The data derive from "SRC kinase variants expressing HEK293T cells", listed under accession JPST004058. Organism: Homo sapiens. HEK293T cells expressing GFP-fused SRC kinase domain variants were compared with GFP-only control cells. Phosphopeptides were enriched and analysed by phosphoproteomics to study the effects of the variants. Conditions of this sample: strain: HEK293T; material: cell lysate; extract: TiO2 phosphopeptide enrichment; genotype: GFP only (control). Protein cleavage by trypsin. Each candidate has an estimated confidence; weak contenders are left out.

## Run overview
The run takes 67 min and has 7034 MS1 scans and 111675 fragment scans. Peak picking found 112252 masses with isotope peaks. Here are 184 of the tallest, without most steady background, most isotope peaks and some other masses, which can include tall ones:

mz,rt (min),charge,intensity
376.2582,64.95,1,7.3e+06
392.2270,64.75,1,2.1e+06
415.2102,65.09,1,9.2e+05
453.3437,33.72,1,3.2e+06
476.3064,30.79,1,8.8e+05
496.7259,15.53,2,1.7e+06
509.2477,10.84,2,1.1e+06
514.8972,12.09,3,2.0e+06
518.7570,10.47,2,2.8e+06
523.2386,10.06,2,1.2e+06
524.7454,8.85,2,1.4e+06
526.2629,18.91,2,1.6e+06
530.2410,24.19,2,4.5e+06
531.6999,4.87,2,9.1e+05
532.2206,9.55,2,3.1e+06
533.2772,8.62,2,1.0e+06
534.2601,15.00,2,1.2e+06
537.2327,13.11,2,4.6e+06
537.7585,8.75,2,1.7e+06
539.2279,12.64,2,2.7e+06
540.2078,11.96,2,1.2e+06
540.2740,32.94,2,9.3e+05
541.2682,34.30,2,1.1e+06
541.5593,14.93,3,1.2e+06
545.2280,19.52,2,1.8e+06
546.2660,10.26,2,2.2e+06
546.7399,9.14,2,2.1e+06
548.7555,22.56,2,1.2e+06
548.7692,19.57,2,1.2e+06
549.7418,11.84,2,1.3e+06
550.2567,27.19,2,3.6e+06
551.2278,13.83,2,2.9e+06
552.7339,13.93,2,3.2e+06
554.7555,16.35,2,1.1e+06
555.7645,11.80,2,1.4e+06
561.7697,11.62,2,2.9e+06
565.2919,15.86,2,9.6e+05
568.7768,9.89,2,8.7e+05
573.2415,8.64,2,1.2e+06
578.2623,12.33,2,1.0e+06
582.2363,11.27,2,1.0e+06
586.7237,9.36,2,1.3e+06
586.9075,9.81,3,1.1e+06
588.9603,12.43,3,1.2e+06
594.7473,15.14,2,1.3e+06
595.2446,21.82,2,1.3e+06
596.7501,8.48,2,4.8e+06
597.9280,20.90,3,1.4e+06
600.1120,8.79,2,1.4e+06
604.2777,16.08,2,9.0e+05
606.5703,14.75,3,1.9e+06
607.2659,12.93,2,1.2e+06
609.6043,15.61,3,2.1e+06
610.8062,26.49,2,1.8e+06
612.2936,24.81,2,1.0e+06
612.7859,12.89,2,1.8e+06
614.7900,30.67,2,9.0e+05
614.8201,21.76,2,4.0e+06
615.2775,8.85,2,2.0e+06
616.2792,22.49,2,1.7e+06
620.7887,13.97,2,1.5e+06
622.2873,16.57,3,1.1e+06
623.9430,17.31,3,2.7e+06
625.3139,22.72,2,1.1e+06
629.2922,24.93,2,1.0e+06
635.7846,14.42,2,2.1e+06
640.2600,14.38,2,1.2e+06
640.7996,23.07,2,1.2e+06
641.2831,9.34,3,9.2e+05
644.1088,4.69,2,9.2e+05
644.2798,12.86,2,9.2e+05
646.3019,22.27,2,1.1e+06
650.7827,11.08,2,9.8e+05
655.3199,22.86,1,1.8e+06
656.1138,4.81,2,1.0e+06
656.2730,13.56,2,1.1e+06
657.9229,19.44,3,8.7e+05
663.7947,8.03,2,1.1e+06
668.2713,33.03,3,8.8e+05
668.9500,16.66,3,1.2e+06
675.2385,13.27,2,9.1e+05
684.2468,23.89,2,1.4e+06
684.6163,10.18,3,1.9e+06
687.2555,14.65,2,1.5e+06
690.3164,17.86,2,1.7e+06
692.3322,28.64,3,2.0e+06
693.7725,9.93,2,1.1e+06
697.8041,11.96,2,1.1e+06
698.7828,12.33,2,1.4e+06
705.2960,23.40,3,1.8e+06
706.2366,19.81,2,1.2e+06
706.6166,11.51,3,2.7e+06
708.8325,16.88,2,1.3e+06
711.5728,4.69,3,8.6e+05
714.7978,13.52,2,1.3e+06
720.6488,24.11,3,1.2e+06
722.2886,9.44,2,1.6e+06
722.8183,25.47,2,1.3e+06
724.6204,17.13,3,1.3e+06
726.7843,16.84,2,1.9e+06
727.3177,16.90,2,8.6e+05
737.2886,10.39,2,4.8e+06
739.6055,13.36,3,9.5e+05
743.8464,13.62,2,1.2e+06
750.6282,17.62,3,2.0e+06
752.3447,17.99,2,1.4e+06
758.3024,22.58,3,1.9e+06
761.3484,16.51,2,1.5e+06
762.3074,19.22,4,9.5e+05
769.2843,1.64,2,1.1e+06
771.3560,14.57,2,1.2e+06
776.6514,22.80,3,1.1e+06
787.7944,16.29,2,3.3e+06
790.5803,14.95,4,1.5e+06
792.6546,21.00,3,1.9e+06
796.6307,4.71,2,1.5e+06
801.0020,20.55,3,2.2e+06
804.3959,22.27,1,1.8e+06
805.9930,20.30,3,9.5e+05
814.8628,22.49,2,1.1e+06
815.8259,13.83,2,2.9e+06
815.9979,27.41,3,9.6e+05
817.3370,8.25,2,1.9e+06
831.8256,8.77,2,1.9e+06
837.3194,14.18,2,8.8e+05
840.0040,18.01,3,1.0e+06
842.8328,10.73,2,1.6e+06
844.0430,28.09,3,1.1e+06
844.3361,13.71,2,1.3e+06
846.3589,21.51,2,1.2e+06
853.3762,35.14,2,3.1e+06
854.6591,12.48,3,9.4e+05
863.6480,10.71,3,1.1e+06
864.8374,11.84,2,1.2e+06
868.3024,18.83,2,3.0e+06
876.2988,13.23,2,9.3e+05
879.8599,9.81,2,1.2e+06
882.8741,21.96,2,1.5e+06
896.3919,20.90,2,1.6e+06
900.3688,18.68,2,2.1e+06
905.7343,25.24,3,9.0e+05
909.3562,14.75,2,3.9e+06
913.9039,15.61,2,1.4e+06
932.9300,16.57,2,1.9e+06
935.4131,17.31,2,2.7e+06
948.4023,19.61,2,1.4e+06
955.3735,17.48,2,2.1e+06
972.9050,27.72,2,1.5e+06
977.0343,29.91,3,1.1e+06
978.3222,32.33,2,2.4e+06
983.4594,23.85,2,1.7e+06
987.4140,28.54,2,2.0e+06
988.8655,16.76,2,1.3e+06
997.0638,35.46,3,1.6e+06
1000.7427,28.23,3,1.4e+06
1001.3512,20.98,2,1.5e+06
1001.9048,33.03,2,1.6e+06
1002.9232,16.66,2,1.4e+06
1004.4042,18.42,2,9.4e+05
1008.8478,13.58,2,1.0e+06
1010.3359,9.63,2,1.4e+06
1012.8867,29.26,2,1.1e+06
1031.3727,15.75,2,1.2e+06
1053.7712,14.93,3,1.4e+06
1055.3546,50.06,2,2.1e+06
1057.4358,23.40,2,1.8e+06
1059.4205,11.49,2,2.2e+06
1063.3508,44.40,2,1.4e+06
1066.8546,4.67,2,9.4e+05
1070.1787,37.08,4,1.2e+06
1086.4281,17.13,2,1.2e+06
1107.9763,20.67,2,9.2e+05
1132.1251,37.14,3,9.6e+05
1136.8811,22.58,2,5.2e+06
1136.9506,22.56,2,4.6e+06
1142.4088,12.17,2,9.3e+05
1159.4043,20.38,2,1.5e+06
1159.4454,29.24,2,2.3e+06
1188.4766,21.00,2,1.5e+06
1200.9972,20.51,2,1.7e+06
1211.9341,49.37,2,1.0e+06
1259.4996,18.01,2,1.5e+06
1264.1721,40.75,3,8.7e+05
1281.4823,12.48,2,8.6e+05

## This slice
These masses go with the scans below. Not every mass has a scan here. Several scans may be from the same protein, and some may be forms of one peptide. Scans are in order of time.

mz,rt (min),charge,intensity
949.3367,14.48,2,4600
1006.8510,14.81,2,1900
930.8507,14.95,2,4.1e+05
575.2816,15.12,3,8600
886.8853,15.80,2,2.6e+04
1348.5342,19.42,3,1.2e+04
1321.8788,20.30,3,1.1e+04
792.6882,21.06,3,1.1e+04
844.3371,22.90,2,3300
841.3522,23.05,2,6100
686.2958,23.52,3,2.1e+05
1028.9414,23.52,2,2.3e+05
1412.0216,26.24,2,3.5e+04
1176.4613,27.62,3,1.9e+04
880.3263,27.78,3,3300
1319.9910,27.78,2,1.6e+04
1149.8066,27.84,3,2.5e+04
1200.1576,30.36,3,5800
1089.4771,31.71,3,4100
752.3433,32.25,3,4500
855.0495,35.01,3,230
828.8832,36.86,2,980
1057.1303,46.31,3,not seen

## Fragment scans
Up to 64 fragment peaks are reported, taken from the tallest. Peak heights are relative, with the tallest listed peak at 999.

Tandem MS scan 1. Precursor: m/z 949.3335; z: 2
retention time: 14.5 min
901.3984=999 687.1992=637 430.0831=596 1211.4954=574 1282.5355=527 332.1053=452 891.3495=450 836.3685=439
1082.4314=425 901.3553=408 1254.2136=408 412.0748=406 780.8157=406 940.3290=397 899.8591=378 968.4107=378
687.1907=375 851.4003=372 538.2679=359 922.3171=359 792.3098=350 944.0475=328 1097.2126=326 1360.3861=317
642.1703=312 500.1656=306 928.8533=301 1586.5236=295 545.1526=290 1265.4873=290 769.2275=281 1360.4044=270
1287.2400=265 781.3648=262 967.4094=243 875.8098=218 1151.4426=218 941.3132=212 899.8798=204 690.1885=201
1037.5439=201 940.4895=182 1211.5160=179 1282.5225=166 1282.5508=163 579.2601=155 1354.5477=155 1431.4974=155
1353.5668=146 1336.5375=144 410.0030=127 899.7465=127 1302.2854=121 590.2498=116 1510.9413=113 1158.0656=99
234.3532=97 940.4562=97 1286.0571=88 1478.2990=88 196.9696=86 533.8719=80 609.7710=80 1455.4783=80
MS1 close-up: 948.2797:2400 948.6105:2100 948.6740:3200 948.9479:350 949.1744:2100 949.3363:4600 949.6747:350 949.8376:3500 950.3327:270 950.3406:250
Assigned peaks: {"430.0831": "y3 +DT[Phospho]D", "687.1907": "y6 +AAD", "1360.4044": "y12", "538.2679": "b5", "967.4094": "b9", "1082.4314": "b10 +D", "1211.4954": "b11 +E", "1282.5225": "b12 +A", "1353.5668": "b13 +A", "792.3098": "b15²⁺ +DD", "332.1053": "y3-H3PO4", "412.0748": "y3-H2O", "1265.4873": "b12-NH3", "1336.5375": "b13-NH3", "940.3290": "prec-H2O²⁺"}
Proposed sequence: LHSAEQDADDEAADDT[Phospho]D (0.99)
Protein: (E3-independent) E2 ubiquitin-conjugating enzyme (UBE2O, Q9C0C9)

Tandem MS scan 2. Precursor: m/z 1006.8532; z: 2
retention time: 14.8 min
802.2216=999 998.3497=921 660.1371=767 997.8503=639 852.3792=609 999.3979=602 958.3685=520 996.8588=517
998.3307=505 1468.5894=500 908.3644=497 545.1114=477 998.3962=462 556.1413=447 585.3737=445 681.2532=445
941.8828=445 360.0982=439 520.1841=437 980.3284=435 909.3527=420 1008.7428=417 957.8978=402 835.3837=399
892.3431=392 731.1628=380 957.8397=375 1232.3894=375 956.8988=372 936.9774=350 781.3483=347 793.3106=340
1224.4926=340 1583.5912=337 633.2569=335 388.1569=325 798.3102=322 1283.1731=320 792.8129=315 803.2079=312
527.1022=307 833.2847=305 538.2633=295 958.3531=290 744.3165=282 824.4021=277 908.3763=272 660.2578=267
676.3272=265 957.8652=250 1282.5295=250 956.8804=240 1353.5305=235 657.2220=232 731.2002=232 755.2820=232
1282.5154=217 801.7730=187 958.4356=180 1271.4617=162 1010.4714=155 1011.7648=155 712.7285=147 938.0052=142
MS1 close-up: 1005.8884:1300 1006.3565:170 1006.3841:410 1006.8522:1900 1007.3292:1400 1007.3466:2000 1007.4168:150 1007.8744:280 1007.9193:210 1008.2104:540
Against scan 1, the neutral mass is about 115.04 Da heavier. Shared peaks include scan 1's b5 and b12. Shifted by that mass: that scan's b13 to 1468.5894 (b14 here), y3 to 545.1114 (y4 here), y6 to 802.2216 (y7 here).
Assigned peaks: {"545.1114": "y4", "660.1371": "y5 +D", "731.1628": "y6 +A", "802.2216": "y7 +A", "538.2633": "b5", "781.3483": "b7 +QD", "852.3792": "b8 +A", "1282.5154": "b12", "1353.5305": "b13 +A", "1468.5894": "b14 +D", "1583.5912": "b15 +D", "527.1022": "y4-H2O", "833.2847": "y8-H3PO4", "633.2569": "b12-NH3²⁺", "957.8652": "prec-H3PO4²⁺", "997.8503": "prec-H2O²⁺", "998.3307": "prec-NH3²⁺", "958.3685": "prec-H3PO4²⁺+i", "998.3497": "prec-H2O²⁺+i"}
Proposed sequence: LHSAEQDADDEAADDT[Phospho]DD (0.99)
Protein: (E3-independent) E2 ubiquitin-conjugating enzyme (UBE2O, Q9C0C9)

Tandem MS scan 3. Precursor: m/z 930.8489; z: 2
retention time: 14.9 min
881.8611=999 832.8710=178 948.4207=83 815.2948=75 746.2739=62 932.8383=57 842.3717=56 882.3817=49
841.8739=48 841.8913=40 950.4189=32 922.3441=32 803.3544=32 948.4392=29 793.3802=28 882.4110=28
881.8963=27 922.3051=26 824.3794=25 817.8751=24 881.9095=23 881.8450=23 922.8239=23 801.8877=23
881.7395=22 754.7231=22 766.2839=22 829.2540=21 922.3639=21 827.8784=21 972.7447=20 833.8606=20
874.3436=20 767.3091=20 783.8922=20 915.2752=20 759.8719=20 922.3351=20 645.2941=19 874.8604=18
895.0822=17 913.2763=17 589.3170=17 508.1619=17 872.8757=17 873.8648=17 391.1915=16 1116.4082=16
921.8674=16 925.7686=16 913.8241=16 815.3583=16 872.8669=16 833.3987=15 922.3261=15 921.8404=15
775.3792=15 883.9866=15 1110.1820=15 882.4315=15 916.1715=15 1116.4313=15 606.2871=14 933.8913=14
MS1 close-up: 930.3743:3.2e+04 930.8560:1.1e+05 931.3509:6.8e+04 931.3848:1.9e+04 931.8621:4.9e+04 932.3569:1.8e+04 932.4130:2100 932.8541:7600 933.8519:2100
Assigned peaks: {"746.2739": "y6", "913.2763": "y7 +S[Phospho]", "948.4207": "b9", "815.2948": "y7-H3PO4", "881.8611": "prec-H3PO4²⁺", "921.8404": "prec-H2O²⁺", "922.3261": "prec-NH3²⁺"}
Proposed sequence: C[Carbamidomethyl]QTSASLEAS[Phospho]QLTMSS[Phospho] (0.25); else C[Carbamidomethyl]QTSASLEAS[Phospho]QLTMS[Phospho]S (0.10); else C[Carbamidomethyl]QTSASLEASQLTMS[Phospho]S[Phospho] (0.05)
The fragments leave the site open.
Protein: Isoform 3 of Probable RNA/DNA demethylase ALKBH6 (ALKBH6, Q3KRA9-3), if the peptide is right

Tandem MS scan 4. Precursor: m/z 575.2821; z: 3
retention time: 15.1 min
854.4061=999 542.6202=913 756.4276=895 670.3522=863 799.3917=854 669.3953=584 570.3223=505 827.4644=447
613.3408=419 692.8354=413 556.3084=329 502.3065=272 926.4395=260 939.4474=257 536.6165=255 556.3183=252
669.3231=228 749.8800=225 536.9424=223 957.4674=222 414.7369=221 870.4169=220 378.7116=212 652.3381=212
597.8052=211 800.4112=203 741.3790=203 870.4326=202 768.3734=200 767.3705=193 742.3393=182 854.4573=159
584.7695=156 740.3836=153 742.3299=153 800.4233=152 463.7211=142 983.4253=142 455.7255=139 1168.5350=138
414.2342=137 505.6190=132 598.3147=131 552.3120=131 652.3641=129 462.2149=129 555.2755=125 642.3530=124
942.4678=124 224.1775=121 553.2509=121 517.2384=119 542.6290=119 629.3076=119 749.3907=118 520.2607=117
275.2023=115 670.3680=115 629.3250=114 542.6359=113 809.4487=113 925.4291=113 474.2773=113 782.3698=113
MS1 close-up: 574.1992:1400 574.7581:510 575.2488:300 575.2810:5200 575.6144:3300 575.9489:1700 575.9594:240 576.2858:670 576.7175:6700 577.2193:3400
Assigned peaks: {"767.3705": "y6", "799.3917": "b7", "957.4674": "b9 +SA", "669.3953": "y6-H3PO4", "827.4644": "y8-H3PO4", "414.2342": "y8-H3PO4²⁺", "782.3698": "b7-NH3", "939.4474": "b9-H2O", "542.6202": "prec-H3PO4³⁺"}
Proposed sequence: YAGHKNQSAT[Phospho]LLGQR (0.60)
Protein: T-complex protein 10A homolog 1 (TCP10L, Q8TDR4), if the peptide is right

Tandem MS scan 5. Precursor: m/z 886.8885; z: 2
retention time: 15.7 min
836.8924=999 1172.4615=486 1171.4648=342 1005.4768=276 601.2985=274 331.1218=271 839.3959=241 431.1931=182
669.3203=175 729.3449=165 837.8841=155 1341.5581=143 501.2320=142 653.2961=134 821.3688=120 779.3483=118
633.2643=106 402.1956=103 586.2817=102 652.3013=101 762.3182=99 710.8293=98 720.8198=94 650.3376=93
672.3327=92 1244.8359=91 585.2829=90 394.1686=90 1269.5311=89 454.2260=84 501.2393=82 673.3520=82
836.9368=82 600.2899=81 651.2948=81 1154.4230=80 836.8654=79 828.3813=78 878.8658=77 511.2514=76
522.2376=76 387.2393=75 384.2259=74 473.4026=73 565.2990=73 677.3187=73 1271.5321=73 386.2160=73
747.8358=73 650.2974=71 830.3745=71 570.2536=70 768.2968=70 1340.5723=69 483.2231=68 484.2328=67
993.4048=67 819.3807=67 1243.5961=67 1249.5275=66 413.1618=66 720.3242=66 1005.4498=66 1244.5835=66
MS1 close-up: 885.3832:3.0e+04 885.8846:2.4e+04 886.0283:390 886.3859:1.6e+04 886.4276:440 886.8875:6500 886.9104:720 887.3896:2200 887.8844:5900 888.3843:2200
Assigned peaks: {"1005.4768": "y7", "1271.5321": "y9 +VS[Phospho]", "601.2985": "b5", "768.2968": "b6 +S[Phospho]"}
Proposed sequence: C[Carbamidomethyl]LEVVS[Phospho]IY[Phospho]YTLPR (0.35); else C[Carbamidomethyl]LEVVS[Phospho]IYYT[Phospho]LPR (0.35); else C[Carbamidomethyl]LEVVS[Phospho]IYY[Phospho]TLPR (0.15)
The fragments leave the site open.
Protein: Exophilin-5 (EXPH5, Q8NEV8)

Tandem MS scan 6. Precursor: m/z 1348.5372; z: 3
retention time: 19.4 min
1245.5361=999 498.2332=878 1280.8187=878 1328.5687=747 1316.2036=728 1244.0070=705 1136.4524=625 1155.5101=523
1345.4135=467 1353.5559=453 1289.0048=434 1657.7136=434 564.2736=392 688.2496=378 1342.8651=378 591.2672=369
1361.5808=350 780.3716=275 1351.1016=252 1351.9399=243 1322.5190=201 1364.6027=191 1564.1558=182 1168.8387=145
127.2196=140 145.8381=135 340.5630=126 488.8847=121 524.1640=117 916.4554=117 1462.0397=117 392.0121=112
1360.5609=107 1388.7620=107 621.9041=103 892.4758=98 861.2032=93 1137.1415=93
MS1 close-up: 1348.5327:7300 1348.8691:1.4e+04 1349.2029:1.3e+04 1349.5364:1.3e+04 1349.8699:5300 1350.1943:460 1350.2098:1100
Assigned peaks: {"564.2736": "y6", "1322.5190": "y13", "1353.5559": "b13", "1657.7136": "y18-H3PO4", "1136.4524": "b22-NH3²⁺", "1342.8651": "prec-NH3³⁺"}
Proposed sequence: LHSAEQDADDEAADDTDDTSSVTSSASSTTSS[Phospho]QSGSGTSR (0.20); else LHSAEQDADDEAADDTDDTSSVTSSASSTTS[Phospho]SQSGSGTSR (0.15); else LHSAEQDADDEAADDTDDTSSVTSSASSTTSSQS[Phospho]GSGTSR (0.10); else LHSAEQDADDEAADDTDDTSSVTSSASSTT[Phospho]SSQSGSGTSR (0.05)
The fragments leave the site open.
Protein: (E3-independent) E2 ubiquitin-conjugating enzyme (UBE2O, Q9C0C9), if the peptide is right

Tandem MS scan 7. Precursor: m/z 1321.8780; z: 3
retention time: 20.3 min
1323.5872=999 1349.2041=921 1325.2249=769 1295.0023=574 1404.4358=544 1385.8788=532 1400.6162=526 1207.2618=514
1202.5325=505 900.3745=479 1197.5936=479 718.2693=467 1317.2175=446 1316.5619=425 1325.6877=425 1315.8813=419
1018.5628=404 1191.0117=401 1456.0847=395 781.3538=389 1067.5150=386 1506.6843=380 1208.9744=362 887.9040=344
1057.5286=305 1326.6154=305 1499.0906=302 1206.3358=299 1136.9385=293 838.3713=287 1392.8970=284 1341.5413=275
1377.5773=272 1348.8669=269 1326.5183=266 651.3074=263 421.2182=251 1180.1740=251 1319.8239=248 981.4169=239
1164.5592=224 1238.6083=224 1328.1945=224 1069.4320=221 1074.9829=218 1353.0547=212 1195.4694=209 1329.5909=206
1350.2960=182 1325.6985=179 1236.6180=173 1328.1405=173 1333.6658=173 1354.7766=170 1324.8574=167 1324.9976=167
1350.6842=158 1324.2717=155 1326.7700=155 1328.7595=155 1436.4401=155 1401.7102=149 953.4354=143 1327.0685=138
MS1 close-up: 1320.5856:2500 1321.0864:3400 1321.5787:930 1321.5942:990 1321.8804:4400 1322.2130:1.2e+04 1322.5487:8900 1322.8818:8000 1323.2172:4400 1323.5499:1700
Assigned peaks: {"651.3074": "y7", "953.4354": "y10 +SSQ", "1329.5909": "y14", "1400.6162": "y15 +A", "838.3713": "y18²⁺ +TSS", "887.9040": "y19²⁺ +V", "1191.0117": "y25²⁺", "1341.5413": "y28²⁺ +ADD", "1499.0906": "y31²⁺ +DEA", "781.3538": "b7", "1195.4694": "b23²⁺", "1315.8813": "prec-H2O³⁺"}
Proposed sequence: LHSAEQDADDEAADDTDDTSSVTSSASSTTSSQSGSGTSR (0.90)
Protein: (E3-independent) E2 ubiquitin-conjugating enzyme (UBE2O, Q9C0C9)

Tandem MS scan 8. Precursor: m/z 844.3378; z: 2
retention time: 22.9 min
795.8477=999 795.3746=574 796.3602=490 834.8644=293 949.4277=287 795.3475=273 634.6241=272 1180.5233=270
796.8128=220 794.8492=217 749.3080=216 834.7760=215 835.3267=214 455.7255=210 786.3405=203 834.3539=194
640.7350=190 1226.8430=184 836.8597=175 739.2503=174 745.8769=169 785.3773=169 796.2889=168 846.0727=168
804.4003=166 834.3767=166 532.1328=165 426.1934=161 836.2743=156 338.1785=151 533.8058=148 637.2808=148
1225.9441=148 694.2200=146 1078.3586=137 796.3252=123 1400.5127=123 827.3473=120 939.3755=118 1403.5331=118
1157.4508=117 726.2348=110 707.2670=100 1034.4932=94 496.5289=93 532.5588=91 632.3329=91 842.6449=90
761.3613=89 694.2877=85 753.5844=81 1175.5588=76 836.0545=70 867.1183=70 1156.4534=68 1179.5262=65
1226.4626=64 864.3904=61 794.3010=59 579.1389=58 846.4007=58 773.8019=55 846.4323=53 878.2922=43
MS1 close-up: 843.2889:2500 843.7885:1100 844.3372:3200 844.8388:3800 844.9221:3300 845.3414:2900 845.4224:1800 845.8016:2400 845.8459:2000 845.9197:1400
Assigned peaks: {"749.3080": "y7", "949.4277": "y9 +SI", "1179.5262": "y11 +TE", "1403.5331": "y13 +GS[Phospho]", "739.2503": "b6", "939.3755": "b8 +SI", "795.3475": "prec-H3PO4²⁺", "835.3267": "prec-H2O²⁺"}
Proposed sequence: HFGS[Phospho]TESITDEDGGR (0.85)
Protein: Microtubule-associated serine/threonine-protein kinase 1 (MAST1, Q9Y2H9)

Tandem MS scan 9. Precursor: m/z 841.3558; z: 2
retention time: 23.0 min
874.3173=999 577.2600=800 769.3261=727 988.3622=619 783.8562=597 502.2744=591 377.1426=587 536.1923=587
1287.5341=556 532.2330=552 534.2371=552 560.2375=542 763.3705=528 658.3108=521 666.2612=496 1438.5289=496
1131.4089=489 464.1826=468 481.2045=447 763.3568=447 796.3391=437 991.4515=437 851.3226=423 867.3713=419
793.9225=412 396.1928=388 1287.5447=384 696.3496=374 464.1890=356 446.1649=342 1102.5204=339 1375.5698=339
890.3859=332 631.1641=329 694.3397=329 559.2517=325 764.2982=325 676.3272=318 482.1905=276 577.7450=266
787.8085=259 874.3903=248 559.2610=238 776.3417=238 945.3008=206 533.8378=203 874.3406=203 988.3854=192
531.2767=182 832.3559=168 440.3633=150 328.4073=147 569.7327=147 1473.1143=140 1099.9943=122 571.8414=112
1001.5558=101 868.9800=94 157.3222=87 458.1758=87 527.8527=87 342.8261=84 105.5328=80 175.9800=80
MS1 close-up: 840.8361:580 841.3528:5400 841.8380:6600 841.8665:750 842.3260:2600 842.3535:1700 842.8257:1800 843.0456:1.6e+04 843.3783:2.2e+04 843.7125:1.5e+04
Assigned peaks: {"874.3173": "y8", "988.3622": "y9 +N", "1287.5447": "y12 +SIV", "769.3261": "y14²⁺ +YS", "482.1905": "b5", "694.3397": "b7 +IV", "1438.5289": "b14", "776.3417": "y8-H3PO4", "890.3859": "y9-H3PO4", "377.1426": "b4-H2O", "464.1826": "b5-H2O", "577.2600": "b6-H2O", "676.3272": "b7-H2O"}
Proposed sequence: GSYSSIVNSSSSS[Phospho]DPK (0.25); else GSYSSIVNSSS[Phospho]SSDPK (0.25); else GSYSSIVNSSSS[Phospho]SDPK (0.25); else GSYSSIVNSS[Phospho]SSSDPK (0.10)
The fragments leave the site open.
Protein: Transmembrane protein 131 (TMEM131, Q92545)

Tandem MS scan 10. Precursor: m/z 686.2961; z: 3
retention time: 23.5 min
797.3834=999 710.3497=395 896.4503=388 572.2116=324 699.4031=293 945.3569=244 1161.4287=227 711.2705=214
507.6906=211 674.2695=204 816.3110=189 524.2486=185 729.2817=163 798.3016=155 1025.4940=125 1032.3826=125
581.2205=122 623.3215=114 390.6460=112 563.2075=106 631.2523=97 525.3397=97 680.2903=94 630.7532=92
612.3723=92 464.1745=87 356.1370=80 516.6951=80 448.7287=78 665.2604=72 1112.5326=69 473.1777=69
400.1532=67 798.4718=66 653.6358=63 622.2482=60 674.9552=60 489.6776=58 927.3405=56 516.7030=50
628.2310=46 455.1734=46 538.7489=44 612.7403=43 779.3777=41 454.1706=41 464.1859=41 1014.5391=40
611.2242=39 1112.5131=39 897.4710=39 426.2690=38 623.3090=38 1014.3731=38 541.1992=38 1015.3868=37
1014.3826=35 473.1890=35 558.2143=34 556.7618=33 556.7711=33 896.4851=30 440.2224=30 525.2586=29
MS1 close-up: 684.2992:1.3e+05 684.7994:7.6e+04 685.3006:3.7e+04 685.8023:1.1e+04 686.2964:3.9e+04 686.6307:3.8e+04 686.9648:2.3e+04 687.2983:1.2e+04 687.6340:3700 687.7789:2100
Assigned peaks: {"524.2486": "y4", "623.3215": "y5 +V", "710.3497": "y6 +S", "797.3834": "y7 +S", "896.4503": "y8 +V", "448.7287": "y8²⁺", "1025.4940": "y9 +E", "1112.5326": "y10 +S", "556.7618": "y10²⁺", "454.1706": "b4", "541.1992": "b5 +S", "628.2310": "b6 +S", "729.2817": "b7 +T", "816.3110": "b8 +S", "945.3569": "b9 +E", "473.1777": "b9²⁺", "1032.3826": "b10 +S", "516.6951": "b10²⁺", "1161.4287": "b11 +E", "581.2205": "b11²⁺", "630.7532": "b12²⁺ +V", "674.2695": "b13²⁺ +S", "426.2690": "y4-H3PO4", "525.3397": "y5-H3PO4", "612.3723": "y6-H3PO4", "699.4031": "y7-H3PO4", "779.3777": "y7-H2O", "798.4718": "y8-H3PO4", "440.2224": "y8-NH3²⁺", "1014.5391": "y10-H3PO4", "711.2705": "b7-H2O", "356.1370": "b7-H2O²⁺", "798.3016": "b8-H2O", "400.1532": "b8-NH3²⁺", "927.3405": "b9-H2O", "464.1745": "b9-H2O²⁺", "1014.3731": "b10-H2O", "507.6906": "b10-H2O²⁺", "572.2116": "b11-H2O²⁺", "622.2482": "b12-NH3²⁺", "665.2604": "b13-H2O²⁺", "653.6358": "prec-H3PO4³⁺", "680.2903": "prec-H2O³⁺", "631.2523": "b12²⁺+i"}
Proposed sequence: NHSDSSTSESEVSSVS[Phospho]PLK (0.95)
Protein: Serine/threonine-protein phosphatase 4 regulatory subunit 2 (PPP4R2, Q9NY27)

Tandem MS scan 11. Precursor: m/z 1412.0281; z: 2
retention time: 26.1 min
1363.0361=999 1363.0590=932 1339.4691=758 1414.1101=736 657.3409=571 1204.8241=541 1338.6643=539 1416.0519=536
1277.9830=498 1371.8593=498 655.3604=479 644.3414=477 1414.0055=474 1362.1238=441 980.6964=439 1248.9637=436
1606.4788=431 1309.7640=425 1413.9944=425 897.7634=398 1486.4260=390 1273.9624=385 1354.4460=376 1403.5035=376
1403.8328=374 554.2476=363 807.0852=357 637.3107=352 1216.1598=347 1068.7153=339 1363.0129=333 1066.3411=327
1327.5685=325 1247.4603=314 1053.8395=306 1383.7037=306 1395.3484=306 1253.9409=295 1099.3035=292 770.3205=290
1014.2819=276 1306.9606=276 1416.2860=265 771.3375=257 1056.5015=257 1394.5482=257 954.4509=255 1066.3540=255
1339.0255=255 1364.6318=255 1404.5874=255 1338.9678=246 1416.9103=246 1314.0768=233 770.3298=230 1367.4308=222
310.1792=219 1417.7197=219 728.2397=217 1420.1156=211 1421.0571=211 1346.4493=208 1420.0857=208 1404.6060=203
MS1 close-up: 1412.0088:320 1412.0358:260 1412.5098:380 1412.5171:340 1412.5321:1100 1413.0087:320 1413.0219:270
Assigned peaks: {"310.1792": "y2 +YK", "554.2476": "y4 +DE", "770.3205": "y6 +DT", "1066.3540": "y8 +DT[Phospho]", "1606.4788": "y12", "1338.9678": "b23²⁺", "1277.9830": "y22-H3PO4²⁺", "1363.0361": "prec-H3PO4²⁺", "1403.5035": "prec-NH3²⁺", "1339.4691": "b23²⁺+i"}
Proposed sequence: GLMAGGRPEGQYS[Phospho]EDEDT[Phospho]DTDEYK (0.50); else GLMAGGRPEGQY[Phospho]S[Phospho]EDEDTDTDEYK (0.15); else GLMAGGRPEGQY[Phospho]SEDEDT[Phospho]DTDEYK (0.10); else GLMAGGRPEGQYS[Phospho]EDEDTDT[Phospho]DEYK (0.05)
The fragments leave the site open.
Protein: Chaperone Ric-8A (RIC8A, Q9NPQ8)

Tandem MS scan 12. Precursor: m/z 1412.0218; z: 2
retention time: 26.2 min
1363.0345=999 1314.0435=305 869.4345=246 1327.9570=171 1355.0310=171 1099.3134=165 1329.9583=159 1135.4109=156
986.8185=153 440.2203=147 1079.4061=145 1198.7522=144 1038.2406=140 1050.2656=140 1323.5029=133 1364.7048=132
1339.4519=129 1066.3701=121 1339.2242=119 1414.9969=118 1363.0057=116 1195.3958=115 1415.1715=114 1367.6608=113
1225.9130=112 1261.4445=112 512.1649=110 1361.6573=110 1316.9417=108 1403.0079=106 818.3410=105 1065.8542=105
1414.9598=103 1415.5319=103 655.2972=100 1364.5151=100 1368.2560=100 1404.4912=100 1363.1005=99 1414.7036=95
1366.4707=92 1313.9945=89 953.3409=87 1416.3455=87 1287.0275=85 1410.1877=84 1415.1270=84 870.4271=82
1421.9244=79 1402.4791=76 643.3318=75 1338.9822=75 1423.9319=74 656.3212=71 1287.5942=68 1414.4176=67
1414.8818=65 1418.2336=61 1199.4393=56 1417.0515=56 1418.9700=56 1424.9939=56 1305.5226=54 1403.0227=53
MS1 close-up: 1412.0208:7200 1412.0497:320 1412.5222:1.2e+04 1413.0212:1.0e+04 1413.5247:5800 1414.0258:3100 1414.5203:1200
Assigned peaks: {"655.2972": "y5", "1066.3701": "y8 +DT[Phospho]D", "1195.3958": "y9 +E", "1225.9130": "y20²⁺", "1261.4445": "y21²⁺ +A", "643.3318": "b7", "869.4345": "b9 +PE", "1135.4109": "b20²⁺", "1338.9822": "b23²⁺ +DEY", "1329.9583": "b23-H2O²⁺", "1363.0345": "prec-H3PO4²⁺", "1403.0227": "prec-H2O²⁺"}
Proposed sequence: GLMAGGRPEGQYS[Phospho]EDEDT[Phospho]DTDEYK (0.45); else GLMAGGRPEGQY[Phospho]S[Phospho]EDEDTDTDEYK (0.15); else GLMAGGRPEGQY[Phospho]SEDEDT[Phospho]DTDEYK (0.15); else GLMAGGRPEGQYS[Phospho]EDEDTDTDEY[Phospho]K (0.05)
The fragments leave the site open.
Protein: Chaperone Ric-8A (RIC8A, Q9NPQ8)

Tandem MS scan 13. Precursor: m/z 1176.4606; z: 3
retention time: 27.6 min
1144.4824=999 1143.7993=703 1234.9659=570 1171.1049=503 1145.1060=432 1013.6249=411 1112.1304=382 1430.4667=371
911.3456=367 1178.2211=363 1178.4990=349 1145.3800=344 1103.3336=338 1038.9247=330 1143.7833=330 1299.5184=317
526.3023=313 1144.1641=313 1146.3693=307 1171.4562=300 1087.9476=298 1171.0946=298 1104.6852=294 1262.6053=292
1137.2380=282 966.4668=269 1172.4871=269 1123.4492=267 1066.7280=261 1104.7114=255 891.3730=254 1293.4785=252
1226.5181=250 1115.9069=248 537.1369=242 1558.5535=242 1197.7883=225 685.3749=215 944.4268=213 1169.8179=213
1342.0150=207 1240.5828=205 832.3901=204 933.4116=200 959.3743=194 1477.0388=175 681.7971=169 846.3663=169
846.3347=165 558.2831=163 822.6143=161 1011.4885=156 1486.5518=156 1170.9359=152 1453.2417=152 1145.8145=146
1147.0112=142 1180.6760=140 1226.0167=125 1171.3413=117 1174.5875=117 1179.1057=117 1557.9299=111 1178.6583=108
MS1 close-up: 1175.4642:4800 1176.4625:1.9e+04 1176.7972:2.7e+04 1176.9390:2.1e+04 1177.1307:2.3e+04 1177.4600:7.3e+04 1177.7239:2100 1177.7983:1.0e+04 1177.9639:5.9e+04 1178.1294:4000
Assigned peaks: nothing assigned
Proposed sequence: unknown

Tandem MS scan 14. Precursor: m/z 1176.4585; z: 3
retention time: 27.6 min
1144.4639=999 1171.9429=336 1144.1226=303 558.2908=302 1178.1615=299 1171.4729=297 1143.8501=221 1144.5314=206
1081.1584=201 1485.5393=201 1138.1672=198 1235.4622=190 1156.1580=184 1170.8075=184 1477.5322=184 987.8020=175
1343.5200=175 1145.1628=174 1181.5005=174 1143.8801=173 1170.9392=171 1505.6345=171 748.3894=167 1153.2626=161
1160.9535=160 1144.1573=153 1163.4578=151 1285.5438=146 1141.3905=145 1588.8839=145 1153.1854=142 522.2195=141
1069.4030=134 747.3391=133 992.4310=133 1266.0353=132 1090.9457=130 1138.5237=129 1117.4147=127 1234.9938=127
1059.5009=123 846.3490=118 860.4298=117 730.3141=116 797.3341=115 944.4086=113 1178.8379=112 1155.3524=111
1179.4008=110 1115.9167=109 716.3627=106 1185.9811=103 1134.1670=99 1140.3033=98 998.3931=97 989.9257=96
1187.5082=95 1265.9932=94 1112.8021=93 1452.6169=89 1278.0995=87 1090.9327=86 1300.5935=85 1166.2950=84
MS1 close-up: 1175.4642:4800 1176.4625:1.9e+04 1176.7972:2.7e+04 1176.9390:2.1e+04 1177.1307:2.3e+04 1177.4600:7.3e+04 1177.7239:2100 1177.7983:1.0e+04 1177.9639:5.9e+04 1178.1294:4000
Assigned peaks: {"558.2908": "y5", "716.3627": "y7 +GT", "998.3931": "y9 +S[Phospho]D", "1069.4030": "y10 +A", "1477.5322": "y13 +QS[Phospho]I", "1170.9392": "y21²⁺", "730.3141": "b6", "944.4086": "b8 +DV", "1187.5082": "b10 +DQ", "1485.5393": "b26²⁺", "989.9257": "y19-H3PO4²⁺", "1185.9811": "y22-H3PO4²⁺"}
Proposed sequence: REESPMDVDQPS[Phospho]PSAQDTQS[Phospho]IAS[Phospho]DGTPQGEK (0.30); else REESPMDVDQPS[Phospho]PS[Phospho]AQDTQSIAS[Phospho]DGTPQGEK (0.20); else REESPMDVDQPS[Phospho]PSAQDT[Phospho]QSIAS[Phospho]DGTPQGEK (0.15)
The fragments leave the site open.
Protein: E3 ubiquitin-protein ligase HUWE1 (HUWE1, Q7Z6Z7), if the peptide is right

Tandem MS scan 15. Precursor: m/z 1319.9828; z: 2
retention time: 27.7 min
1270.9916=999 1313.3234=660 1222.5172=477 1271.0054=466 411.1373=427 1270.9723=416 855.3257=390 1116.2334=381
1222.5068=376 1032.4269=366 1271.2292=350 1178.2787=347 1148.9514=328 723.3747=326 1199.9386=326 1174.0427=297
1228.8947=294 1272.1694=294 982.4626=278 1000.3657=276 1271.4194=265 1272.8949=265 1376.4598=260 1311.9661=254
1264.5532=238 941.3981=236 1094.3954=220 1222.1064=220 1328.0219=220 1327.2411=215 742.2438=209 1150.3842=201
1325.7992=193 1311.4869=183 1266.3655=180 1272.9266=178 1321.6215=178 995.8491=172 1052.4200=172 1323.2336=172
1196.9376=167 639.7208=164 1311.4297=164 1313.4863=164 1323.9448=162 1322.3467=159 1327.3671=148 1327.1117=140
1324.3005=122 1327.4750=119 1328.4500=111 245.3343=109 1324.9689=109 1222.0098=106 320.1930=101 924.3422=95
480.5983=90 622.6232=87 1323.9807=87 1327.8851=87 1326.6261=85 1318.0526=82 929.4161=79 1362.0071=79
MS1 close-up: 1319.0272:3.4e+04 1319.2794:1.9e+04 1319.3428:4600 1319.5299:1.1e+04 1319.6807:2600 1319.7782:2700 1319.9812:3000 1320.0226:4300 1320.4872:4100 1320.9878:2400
Assigned peaks: {"723.3747": "y7", "411.1373": "b3 +S[Phospho]RS", "742.2438": "b6 +ESD", "855.3257": "b7 +L", "1150.3842": "b9 +S[Phospho]Q", "1376.4598": "b11 +PE", "924.3422": "b8-H3PO4", "1052.4200": "b9-H3PO4", "1270.9916": "prec-H3PO4²⁺", "1311.4869": "prec-NH3²⁺"}
Proposed sequence: S[Phospho]RSESDLS[Phospho]QPES[Phospho]DEEGYALSGR (0.40); else SRS[Phospho]ESDLS[Phospho]QPES[Phospho]DEEGYALSGR (0.15); else SRSES[Phospho]DLS[Phospho]QPES[Phospho]DEEGYALSGR (0.10); else S[Phospho]RSESDLS[Phospho]QPESDEEGYALS[Phospho]GR (0.05)
The fragments leave the site open.
Protein: Probable E3 ubiquitin-protein ligase HERC1 (HERC1, Q15751), if the peptide is right

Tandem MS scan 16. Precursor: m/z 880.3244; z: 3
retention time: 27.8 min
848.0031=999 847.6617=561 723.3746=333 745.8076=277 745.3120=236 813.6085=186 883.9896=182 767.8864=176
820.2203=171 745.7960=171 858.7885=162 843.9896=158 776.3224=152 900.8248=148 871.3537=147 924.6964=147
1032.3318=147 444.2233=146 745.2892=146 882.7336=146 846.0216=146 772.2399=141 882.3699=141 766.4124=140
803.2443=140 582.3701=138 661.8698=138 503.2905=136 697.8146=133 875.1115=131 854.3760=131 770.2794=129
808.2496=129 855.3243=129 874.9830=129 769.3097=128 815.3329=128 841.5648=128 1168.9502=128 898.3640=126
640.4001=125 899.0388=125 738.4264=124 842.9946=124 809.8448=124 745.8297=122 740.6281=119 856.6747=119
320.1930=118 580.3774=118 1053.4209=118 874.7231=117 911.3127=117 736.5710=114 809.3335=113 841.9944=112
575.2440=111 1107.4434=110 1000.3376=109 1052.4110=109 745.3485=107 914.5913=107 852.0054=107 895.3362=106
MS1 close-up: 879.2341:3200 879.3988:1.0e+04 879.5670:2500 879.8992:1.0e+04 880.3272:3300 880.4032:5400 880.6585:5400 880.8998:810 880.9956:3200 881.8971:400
Assigned peaks: {"503.2905": "y5", "723.3746": "y7 +GY", "745.2892": "y13²⁺", "809.3335": "y14²⁺ +Q", "855.3243": "b7", "772.2399": "b12²⁺", "1052.4110": "b9-H3PO4", "847.6617": "prec-H3PO4³⁺", "745.7960": "y13²⁺+i", "848.0031": "prec-H3PO4³⁺+i", "1053.4209": "b9-H3PO4+i"}
Proposed sequence: SRSES[Phospho]DLS[Phospho]QPES[Phospho]DEEGYALSGR (0.25); else S[Phospho]RSESDLS[Phospho]QPES[Phospho]DEEGYALSGR (0.20); else SRS[Phospho]ESDLS[Phospho]QPES[Phospho]DEEGYALSGR (0.20)
The fragments leave the site open.
Protein: Probable E3 ubiquitin-protein ligase HERC1 (HERC1, Q15751), if the peptide is right

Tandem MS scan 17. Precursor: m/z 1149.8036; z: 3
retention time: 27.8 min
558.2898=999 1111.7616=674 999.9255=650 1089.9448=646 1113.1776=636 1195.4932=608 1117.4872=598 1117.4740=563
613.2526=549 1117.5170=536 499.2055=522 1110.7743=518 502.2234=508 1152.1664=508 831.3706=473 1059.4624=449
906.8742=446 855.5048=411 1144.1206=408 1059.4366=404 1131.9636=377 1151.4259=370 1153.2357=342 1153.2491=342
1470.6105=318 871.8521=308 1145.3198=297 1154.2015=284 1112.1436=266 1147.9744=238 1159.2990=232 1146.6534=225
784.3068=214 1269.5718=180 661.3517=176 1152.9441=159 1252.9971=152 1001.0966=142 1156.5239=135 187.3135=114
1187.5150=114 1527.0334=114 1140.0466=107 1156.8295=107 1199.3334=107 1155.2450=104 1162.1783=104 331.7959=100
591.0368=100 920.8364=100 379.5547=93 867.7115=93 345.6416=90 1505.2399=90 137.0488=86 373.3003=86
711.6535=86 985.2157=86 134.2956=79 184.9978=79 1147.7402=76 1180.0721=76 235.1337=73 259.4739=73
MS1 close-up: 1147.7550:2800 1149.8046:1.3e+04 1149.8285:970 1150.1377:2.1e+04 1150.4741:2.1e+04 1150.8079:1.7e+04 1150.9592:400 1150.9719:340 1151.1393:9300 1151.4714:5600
Assigned peaks: {"558.2898": "y5", "831.3706": "y8 +DGT", "906.8742": "y17²⁺", "502.2234": "b4", "1059.4366": "b9", "1187.5150": "b10 +Q", "1089.9448": "b19²⁺", "1144.1206": "prec-NH3³⁺"}
Proposed sequence: REESPMDVDQPS[Phospho]PSAQDTQS[Phospho]IASDGTPQGEK (0.15); else REESPMDVDQPS[Phospho]PSAQDTQSIAS[Phospho]DGTPQGEK (0.10); else REESPMDVDQPS[Phospho]PS[Phospho]AQDTQSIASDGTPQGEK (0.05)
The fragments leave the site open.
Protein: E3 ubiquitin-protein ligase HUWE1 (HUWE1, Q7Z6Z7), if the peptide is right

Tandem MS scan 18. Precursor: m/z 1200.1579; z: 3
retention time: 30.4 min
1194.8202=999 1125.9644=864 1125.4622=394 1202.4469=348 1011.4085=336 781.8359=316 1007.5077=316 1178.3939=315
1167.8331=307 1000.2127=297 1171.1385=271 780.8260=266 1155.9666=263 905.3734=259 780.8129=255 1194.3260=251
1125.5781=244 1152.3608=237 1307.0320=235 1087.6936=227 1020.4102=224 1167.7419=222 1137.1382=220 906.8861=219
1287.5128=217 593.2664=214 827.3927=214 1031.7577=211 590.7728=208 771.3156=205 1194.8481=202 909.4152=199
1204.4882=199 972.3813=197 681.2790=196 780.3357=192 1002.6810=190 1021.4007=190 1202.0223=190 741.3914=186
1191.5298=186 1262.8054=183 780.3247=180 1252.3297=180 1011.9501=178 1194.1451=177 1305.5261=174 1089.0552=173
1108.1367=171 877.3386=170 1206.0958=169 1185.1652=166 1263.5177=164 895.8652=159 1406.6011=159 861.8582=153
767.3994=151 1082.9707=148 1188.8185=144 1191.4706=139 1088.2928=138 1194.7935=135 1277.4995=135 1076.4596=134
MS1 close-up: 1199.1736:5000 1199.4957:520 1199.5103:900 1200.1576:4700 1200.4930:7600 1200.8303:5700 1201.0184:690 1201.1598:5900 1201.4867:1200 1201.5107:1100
Assigned peaks: {"909.4152": "y9", "590.7728": "y12²⁺ +PSS", "681.2790": "y13²⁺ +T[Phospho]", "780.3247": "y15²⁺ +PT", "861.8582": "y16²⁺ +Y", "905.3734": "y17²⁺ +S", "1011.4085": "y19²⁺ +PD", "1125.4622": "y21²⁺ +PM", "1204.4882": "y23²⁺ +GT", "1305.5261": "y25²⁺ +SD", "1171.1385": "y33³⁺", "1076.4596": "b10", "1191.4706": "b11 +D", "771.3156": "y15-H2O²⁺", "972.3813": "b9-NH3", "1194.1451": "prec-H2O³⁺", "780.8260": "y15²⁺+i", "1125.9644": "y21²⁺+i"}
Proposed sequence: SNDSTEQNLSDGTPMPDSYPTT[Phospho]PSSTDAATSESK (0.50); else SNDSTEQNLSDGTPMPDSY[Phospho]PTTPSSTDAATSESK (0.15); else SNDSTEQNLSDGTPMPDSYPT[Phospho]TPSSTDAATSESK (0.10); else SNDSTEQNLSDGTPMPDSYPTTPSS[Phospho]TDAATSESK (0.10)
The fragments leave the site open.
Protein: E3 ubiquitin-protein ligase HUWE1 (HUWE1, Q7Z6Z7)

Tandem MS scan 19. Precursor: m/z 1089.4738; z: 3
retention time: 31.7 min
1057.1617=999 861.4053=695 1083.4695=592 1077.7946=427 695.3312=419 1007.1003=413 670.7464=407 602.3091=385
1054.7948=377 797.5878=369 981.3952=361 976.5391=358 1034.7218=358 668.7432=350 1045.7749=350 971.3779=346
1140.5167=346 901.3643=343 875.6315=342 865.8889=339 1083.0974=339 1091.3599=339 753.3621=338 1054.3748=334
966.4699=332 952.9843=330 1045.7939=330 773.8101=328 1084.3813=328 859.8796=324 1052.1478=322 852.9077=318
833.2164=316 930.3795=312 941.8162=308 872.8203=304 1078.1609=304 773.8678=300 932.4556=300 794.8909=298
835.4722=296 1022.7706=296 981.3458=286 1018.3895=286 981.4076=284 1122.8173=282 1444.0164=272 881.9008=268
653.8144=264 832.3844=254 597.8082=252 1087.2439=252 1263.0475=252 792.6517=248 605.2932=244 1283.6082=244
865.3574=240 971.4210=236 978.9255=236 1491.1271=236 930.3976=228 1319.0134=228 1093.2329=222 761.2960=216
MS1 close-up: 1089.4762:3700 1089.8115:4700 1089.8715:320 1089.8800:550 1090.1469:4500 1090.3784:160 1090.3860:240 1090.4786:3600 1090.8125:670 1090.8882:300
Assigned peaks: {"971.3779": "y8", "668.7432": "y11²⁺ +S[Phospho]PT", "773.8101": "y13²⁺ +PL", "930.3795": "y16²⁺ +PSE", "932.4556": "b9", "653.8144": "b13²⁺", "695.3312": "b14-H2O²⁺", "1083.4695": "prec-H2O³⁺"}
Proposed sequence: RNSVDTATSSSLSTPSEPLS[Phospho]PTSS[Phospho]LGEERN (0.25); else RNSVDTATSSSLSTPSEPLS[Phospho]PTS[Phospho]SLGEERN (0.20)
The fragments leave the site open.
Protein: Glycogen [starch] synthase, muscle (GYS1, P13807), if the peptide is right

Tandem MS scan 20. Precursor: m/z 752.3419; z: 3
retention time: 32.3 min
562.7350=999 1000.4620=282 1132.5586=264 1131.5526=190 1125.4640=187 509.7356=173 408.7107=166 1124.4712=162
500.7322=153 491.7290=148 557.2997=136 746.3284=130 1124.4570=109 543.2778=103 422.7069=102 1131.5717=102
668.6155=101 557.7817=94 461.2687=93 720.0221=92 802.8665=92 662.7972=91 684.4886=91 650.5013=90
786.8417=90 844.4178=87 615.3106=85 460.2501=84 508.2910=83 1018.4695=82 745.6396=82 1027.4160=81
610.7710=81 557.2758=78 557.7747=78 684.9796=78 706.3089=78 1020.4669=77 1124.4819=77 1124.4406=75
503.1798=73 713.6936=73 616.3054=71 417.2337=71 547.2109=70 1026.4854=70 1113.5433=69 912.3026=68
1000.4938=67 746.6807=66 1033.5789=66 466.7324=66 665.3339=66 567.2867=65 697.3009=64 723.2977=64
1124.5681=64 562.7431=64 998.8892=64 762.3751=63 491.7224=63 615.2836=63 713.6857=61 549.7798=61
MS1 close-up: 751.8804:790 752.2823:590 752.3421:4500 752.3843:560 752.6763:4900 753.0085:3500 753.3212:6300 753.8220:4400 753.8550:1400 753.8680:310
Assigned peaks: {"460.2501": "y4", "1027.4160": "y9", "1124.4570": "y10 +P", "562.7350": "y10²⁺", "662.7972": "y12²⁺ +SL", "706.3089": "y13²⁺ +S", "844.4178": "b7", "422.7069": "b7²⁺", "1018.4695": "b9 +SS", "509.7356": "b9²⁺", "1131.5526": "b10 +L", "665.3339": "b12²⁺ +PT", "557.2758": "y5-H2O", "1026.4854": "y10-H3PO4", "610.7710": "y11-NH3²⁺", "697.3009": "y13-H2O²⁺", "762.3751": "y15-H3PO4²⁺", "802.8665": "y15-NH3²⁺", "417.2337": "b8-H3PO4²⁺", "1000.4620": "b9-H2O", "500.7322": "b9-H2O²⁺", "1033.5789": "b10-H3PO4", "1113.5433": "b10-H2O", "557.7747": "b10-NH3²⁺", "746.3284": "prec-H2O³⁺", "746.6807": "prec-NH3³⁺", "1132.5586": "b10+i"}
Proposed sequence: RAQT[Phospho]PPISSLPTS[Phospho]PSDEVGR (0.55); else RAQT[Phospho]PPISSLPTSPS[Phospho]DEVGR (0.30)
The fragments leave the site open.
Protein: Probable E3 ubiquitin-protein ligase HERC1 (HERC1, Q15751)

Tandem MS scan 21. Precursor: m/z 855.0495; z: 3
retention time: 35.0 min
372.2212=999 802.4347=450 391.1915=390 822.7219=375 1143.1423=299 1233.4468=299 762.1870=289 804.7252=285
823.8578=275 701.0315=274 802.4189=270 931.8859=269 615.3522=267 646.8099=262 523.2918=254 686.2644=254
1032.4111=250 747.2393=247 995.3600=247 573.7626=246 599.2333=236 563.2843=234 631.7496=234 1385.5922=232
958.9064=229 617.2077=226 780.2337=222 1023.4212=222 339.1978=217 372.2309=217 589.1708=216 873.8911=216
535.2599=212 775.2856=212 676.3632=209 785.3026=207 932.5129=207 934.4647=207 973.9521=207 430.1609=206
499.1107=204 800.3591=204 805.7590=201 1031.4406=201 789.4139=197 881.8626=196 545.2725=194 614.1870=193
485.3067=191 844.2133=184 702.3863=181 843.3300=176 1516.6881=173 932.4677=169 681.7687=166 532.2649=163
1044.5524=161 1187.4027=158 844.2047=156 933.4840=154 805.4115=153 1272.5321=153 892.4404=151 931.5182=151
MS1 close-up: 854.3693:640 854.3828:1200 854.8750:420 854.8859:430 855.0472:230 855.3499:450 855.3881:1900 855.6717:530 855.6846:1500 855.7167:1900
Assigned peaks: {"372.2212": "y3 +PQK", "485.3067": "y4 +L", "802.4347": "y7 +TSE", "1044.5524": "y9 +IE", "563.2843": "b5", "676.3632": "b6 +I", "805.4115": "b7 +E", "892.4404": "b8 +S", "545.2725": "b5-H2O"}
Proposed sequence: TAVQYIESSDS[Phospho]EEIETSELPQK (0.55); else TAVQYIESS[Phospho]DSEEIETSELPQK (0.25); else TAVQYIES[Phospho]SDSEEIETSELPQK (0.05)
The fragments leave the site open.
Protein: Helicase-like transcription factor (HLTF, Q14527)

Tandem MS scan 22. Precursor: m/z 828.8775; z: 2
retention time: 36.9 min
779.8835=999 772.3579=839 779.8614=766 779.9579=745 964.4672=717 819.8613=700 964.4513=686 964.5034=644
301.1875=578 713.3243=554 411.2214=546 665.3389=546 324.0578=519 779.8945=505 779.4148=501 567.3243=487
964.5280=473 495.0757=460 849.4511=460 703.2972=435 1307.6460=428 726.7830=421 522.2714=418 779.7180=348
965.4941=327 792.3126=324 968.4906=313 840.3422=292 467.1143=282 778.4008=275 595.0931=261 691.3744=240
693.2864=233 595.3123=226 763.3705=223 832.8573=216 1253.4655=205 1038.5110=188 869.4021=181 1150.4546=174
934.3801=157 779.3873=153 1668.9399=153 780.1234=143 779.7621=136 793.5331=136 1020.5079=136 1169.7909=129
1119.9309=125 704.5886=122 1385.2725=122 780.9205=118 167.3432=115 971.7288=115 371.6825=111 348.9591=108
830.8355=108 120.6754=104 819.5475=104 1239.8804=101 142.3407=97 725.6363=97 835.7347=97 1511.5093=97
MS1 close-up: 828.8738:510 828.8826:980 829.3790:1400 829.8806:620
Assigned peaks: {"691.3744": "y7", "778.4008": "y8 +S", "849.4511": "y9 +A", "964.4672": "y10 +D", "467.1143": "b4", "693.2864": "b6 +LL", "595.3123": "b6-H3PO4", "1038.5110": "b11-H3PO4", "779.8945": "prec-H3PO4²⁺", "819.8613": "prec-H2O²⁺"}
Proposed sequence: S[Phospho]PSDLLDASAVSATSR (0.90)
Protein: Syntaxin-10 (STX10, O60499)

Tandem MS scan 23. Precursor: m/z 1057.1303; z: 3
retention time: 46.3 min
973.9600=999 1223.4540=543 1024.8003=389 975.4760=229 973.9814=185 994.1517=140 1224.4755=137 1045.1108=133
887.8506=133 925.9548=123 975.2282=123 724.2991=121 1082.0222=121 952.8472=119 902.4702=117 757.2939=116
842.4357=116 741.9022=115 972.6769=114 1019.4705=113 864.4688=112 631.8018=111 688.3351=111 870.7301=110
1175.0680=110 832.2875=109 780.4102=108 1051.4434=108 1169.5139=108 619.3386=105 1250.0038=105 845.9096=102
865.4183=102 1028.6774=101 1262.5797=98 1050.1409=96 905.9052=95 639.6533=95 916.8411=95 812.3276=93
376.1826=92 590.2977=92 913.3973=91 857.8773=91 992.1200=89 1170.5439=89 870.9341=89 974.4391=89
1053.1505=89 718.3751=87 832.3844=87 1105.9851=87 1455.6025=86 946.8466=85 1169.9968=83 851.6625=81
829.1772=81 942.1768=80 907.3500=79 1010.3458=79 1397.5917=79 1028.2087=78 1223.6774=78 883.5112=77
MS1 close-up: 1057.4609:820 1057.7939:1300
Assigned peaks: {"376.1826": "y3 +DNK", "832.3844": "y7", "1262.5797": "y11", "631.8018": "y11²⁺", "688.3351": "y12²⁺ +L", "973.9600": "y17²⁺", "1175.0680": "y21²⁺", "1223.4540": "b11", "1169.5139": "b21²⁺", "1397.5917": "b25²⁺", "1051.4434": "prec-NH3³⁺"}
Proposed sequence: HS[Phospho]SGEQDTSTLPS[Phospho]PPLLTTVEDVNQDNK (0.10); else HSS[Phospho]GEQDTSTLPS[Phospho]PPLLTTVEDVNQDNK (0.10); else HSSGEQDTS[Phospho]TLPS[Phospho]PPLLTTVEDVNQDNK (0.10); else HSSGEQDT[Phospho]STLPS[Phospho]PPLLTTVEDVNQDNK (0.05)
The fragments leave the site open.
Protein: Granule associated Rac and RHOG effector protein 1 (GARRE1, O15063), if the peptide is right

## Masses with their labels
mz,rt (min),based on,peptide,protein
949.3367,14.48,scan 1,LHSAEQDADDEAADDT[Phospho]D,UBE2O
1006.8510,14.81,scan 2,LHSAEQDADDEAADDT[Phospho]DD,UBE2O
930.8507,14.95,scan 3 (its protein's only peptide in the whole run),C[Carbamidomethyl]QTSASLEAS[Phospho]QLTMSS[Phospho] (only a guess),"ALKBH6, if the peptide is right (rests on one peptide)"
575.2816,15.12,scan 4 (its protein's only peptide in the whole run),YAGHKNQSAT[Phospho]LLGQR (uncertain),"TCP10L, if the peptide is right (rests on one peptide)"
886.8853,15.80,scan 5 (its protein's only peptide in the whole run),C[Carbamidomethyl]LEVVS[Phospho]IY[Phospho]YTLPR (site uncertain),EXPH5 (rests on one peptide)
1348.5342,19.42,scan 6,LHSAEQDADDEAADDTDDTSSVTSSASSTTSS[Phospho]QSGSGTSR (only a guess),"UBE2O, if the peptide is right"
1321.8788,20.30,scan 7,LHSAEQDADDEAADDTDDTSSVTSSASSTTSSQSGSGTSR,UBE2O
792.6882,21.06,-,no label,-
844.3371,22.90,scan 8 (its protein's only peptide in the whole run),HFGS[Phospho]TESITDEDGGR,MAST1 (rests on one peptide)
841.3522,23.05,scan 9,GSYSSIVNSSSSS[Phospho]DPK (site uncertain),TMEM131
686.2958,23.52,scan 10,NHSDSSTSESEVSSVS[Phospho]PLK,PPP4R2
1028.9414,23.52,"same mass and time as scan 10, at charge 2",NHSDSSTSESEVSSVS[Phospho]PLK,PPP4R2
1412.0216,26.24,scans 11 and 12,GLMAGGRPEGQYS[Phospho]EDEDT[Phospho]DTDEYK (site uncertain),RIC8A
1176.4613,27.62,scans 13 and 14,REESPMDVDQPS[Phospho]PSAQDTQS[Phospho]IAS[Phospho]DGTPQGEK (only a guess),"HUWE1, if the peptide is right"
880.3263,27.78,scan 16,SRSES[Phospho]DLS[Phospho]QPES[Phospho]DEEGYALSGR (only a guess),"HERC1, if the peptide is right"
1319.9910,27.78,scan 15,S[Phospho]RSESDLS[Phospho]QPES[Phospho]DEEGYALSGR (only a guess),"HERC1, if the peptide is right"
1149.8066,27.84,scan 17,REESPMDVDQPS[Phospho]PSAQDTQS[Phospho]IASDGTPQGEK (only a guess),"HUWE1, if the peptide is right"
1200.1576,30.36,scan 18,SNDSTEQNLSDGTPMPDSYPTT[Phospho]PSSTDAATSESK (site uncertain),HUWE1
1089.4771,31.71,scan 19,RNSVDTATSSSLSTPSEPLS[Phospho]PTSS[Phospho]LGEERN (only a guess),"GYS1, if the peptide is right"
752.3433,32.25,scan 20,RAQT[Phospho]PPISSLPTS[Phospho]PSDEVGR (site uncertain),HERC1
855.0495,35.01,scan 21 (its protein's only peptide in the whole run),TAVQYIESSDS[Phospho]EEIETSELPQK (site uncertain),HLTF (rests on one peptide)
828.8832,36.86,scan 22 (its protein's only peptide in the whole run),S[Phospho]PSDLLDASAVSATSR,STX10 (rests on one peptide)
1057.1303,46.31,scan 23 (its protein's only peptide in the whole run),HS[Phospho]SGEQDTSTLPS[Phospho]PPLLTTVEDVNQDNK (only a guess),"GARRE1, if the peptide is right (rests on one peptide)"

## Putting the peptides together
- Scans 1, 2 and 7: 3 peptides of (E3-independent) E2 ubiquitin-conjugating enzyme (UBE2O, Q9C0C9). These scans cover residues 473-512 of its 1292 residues. Scan 6 may belong here too.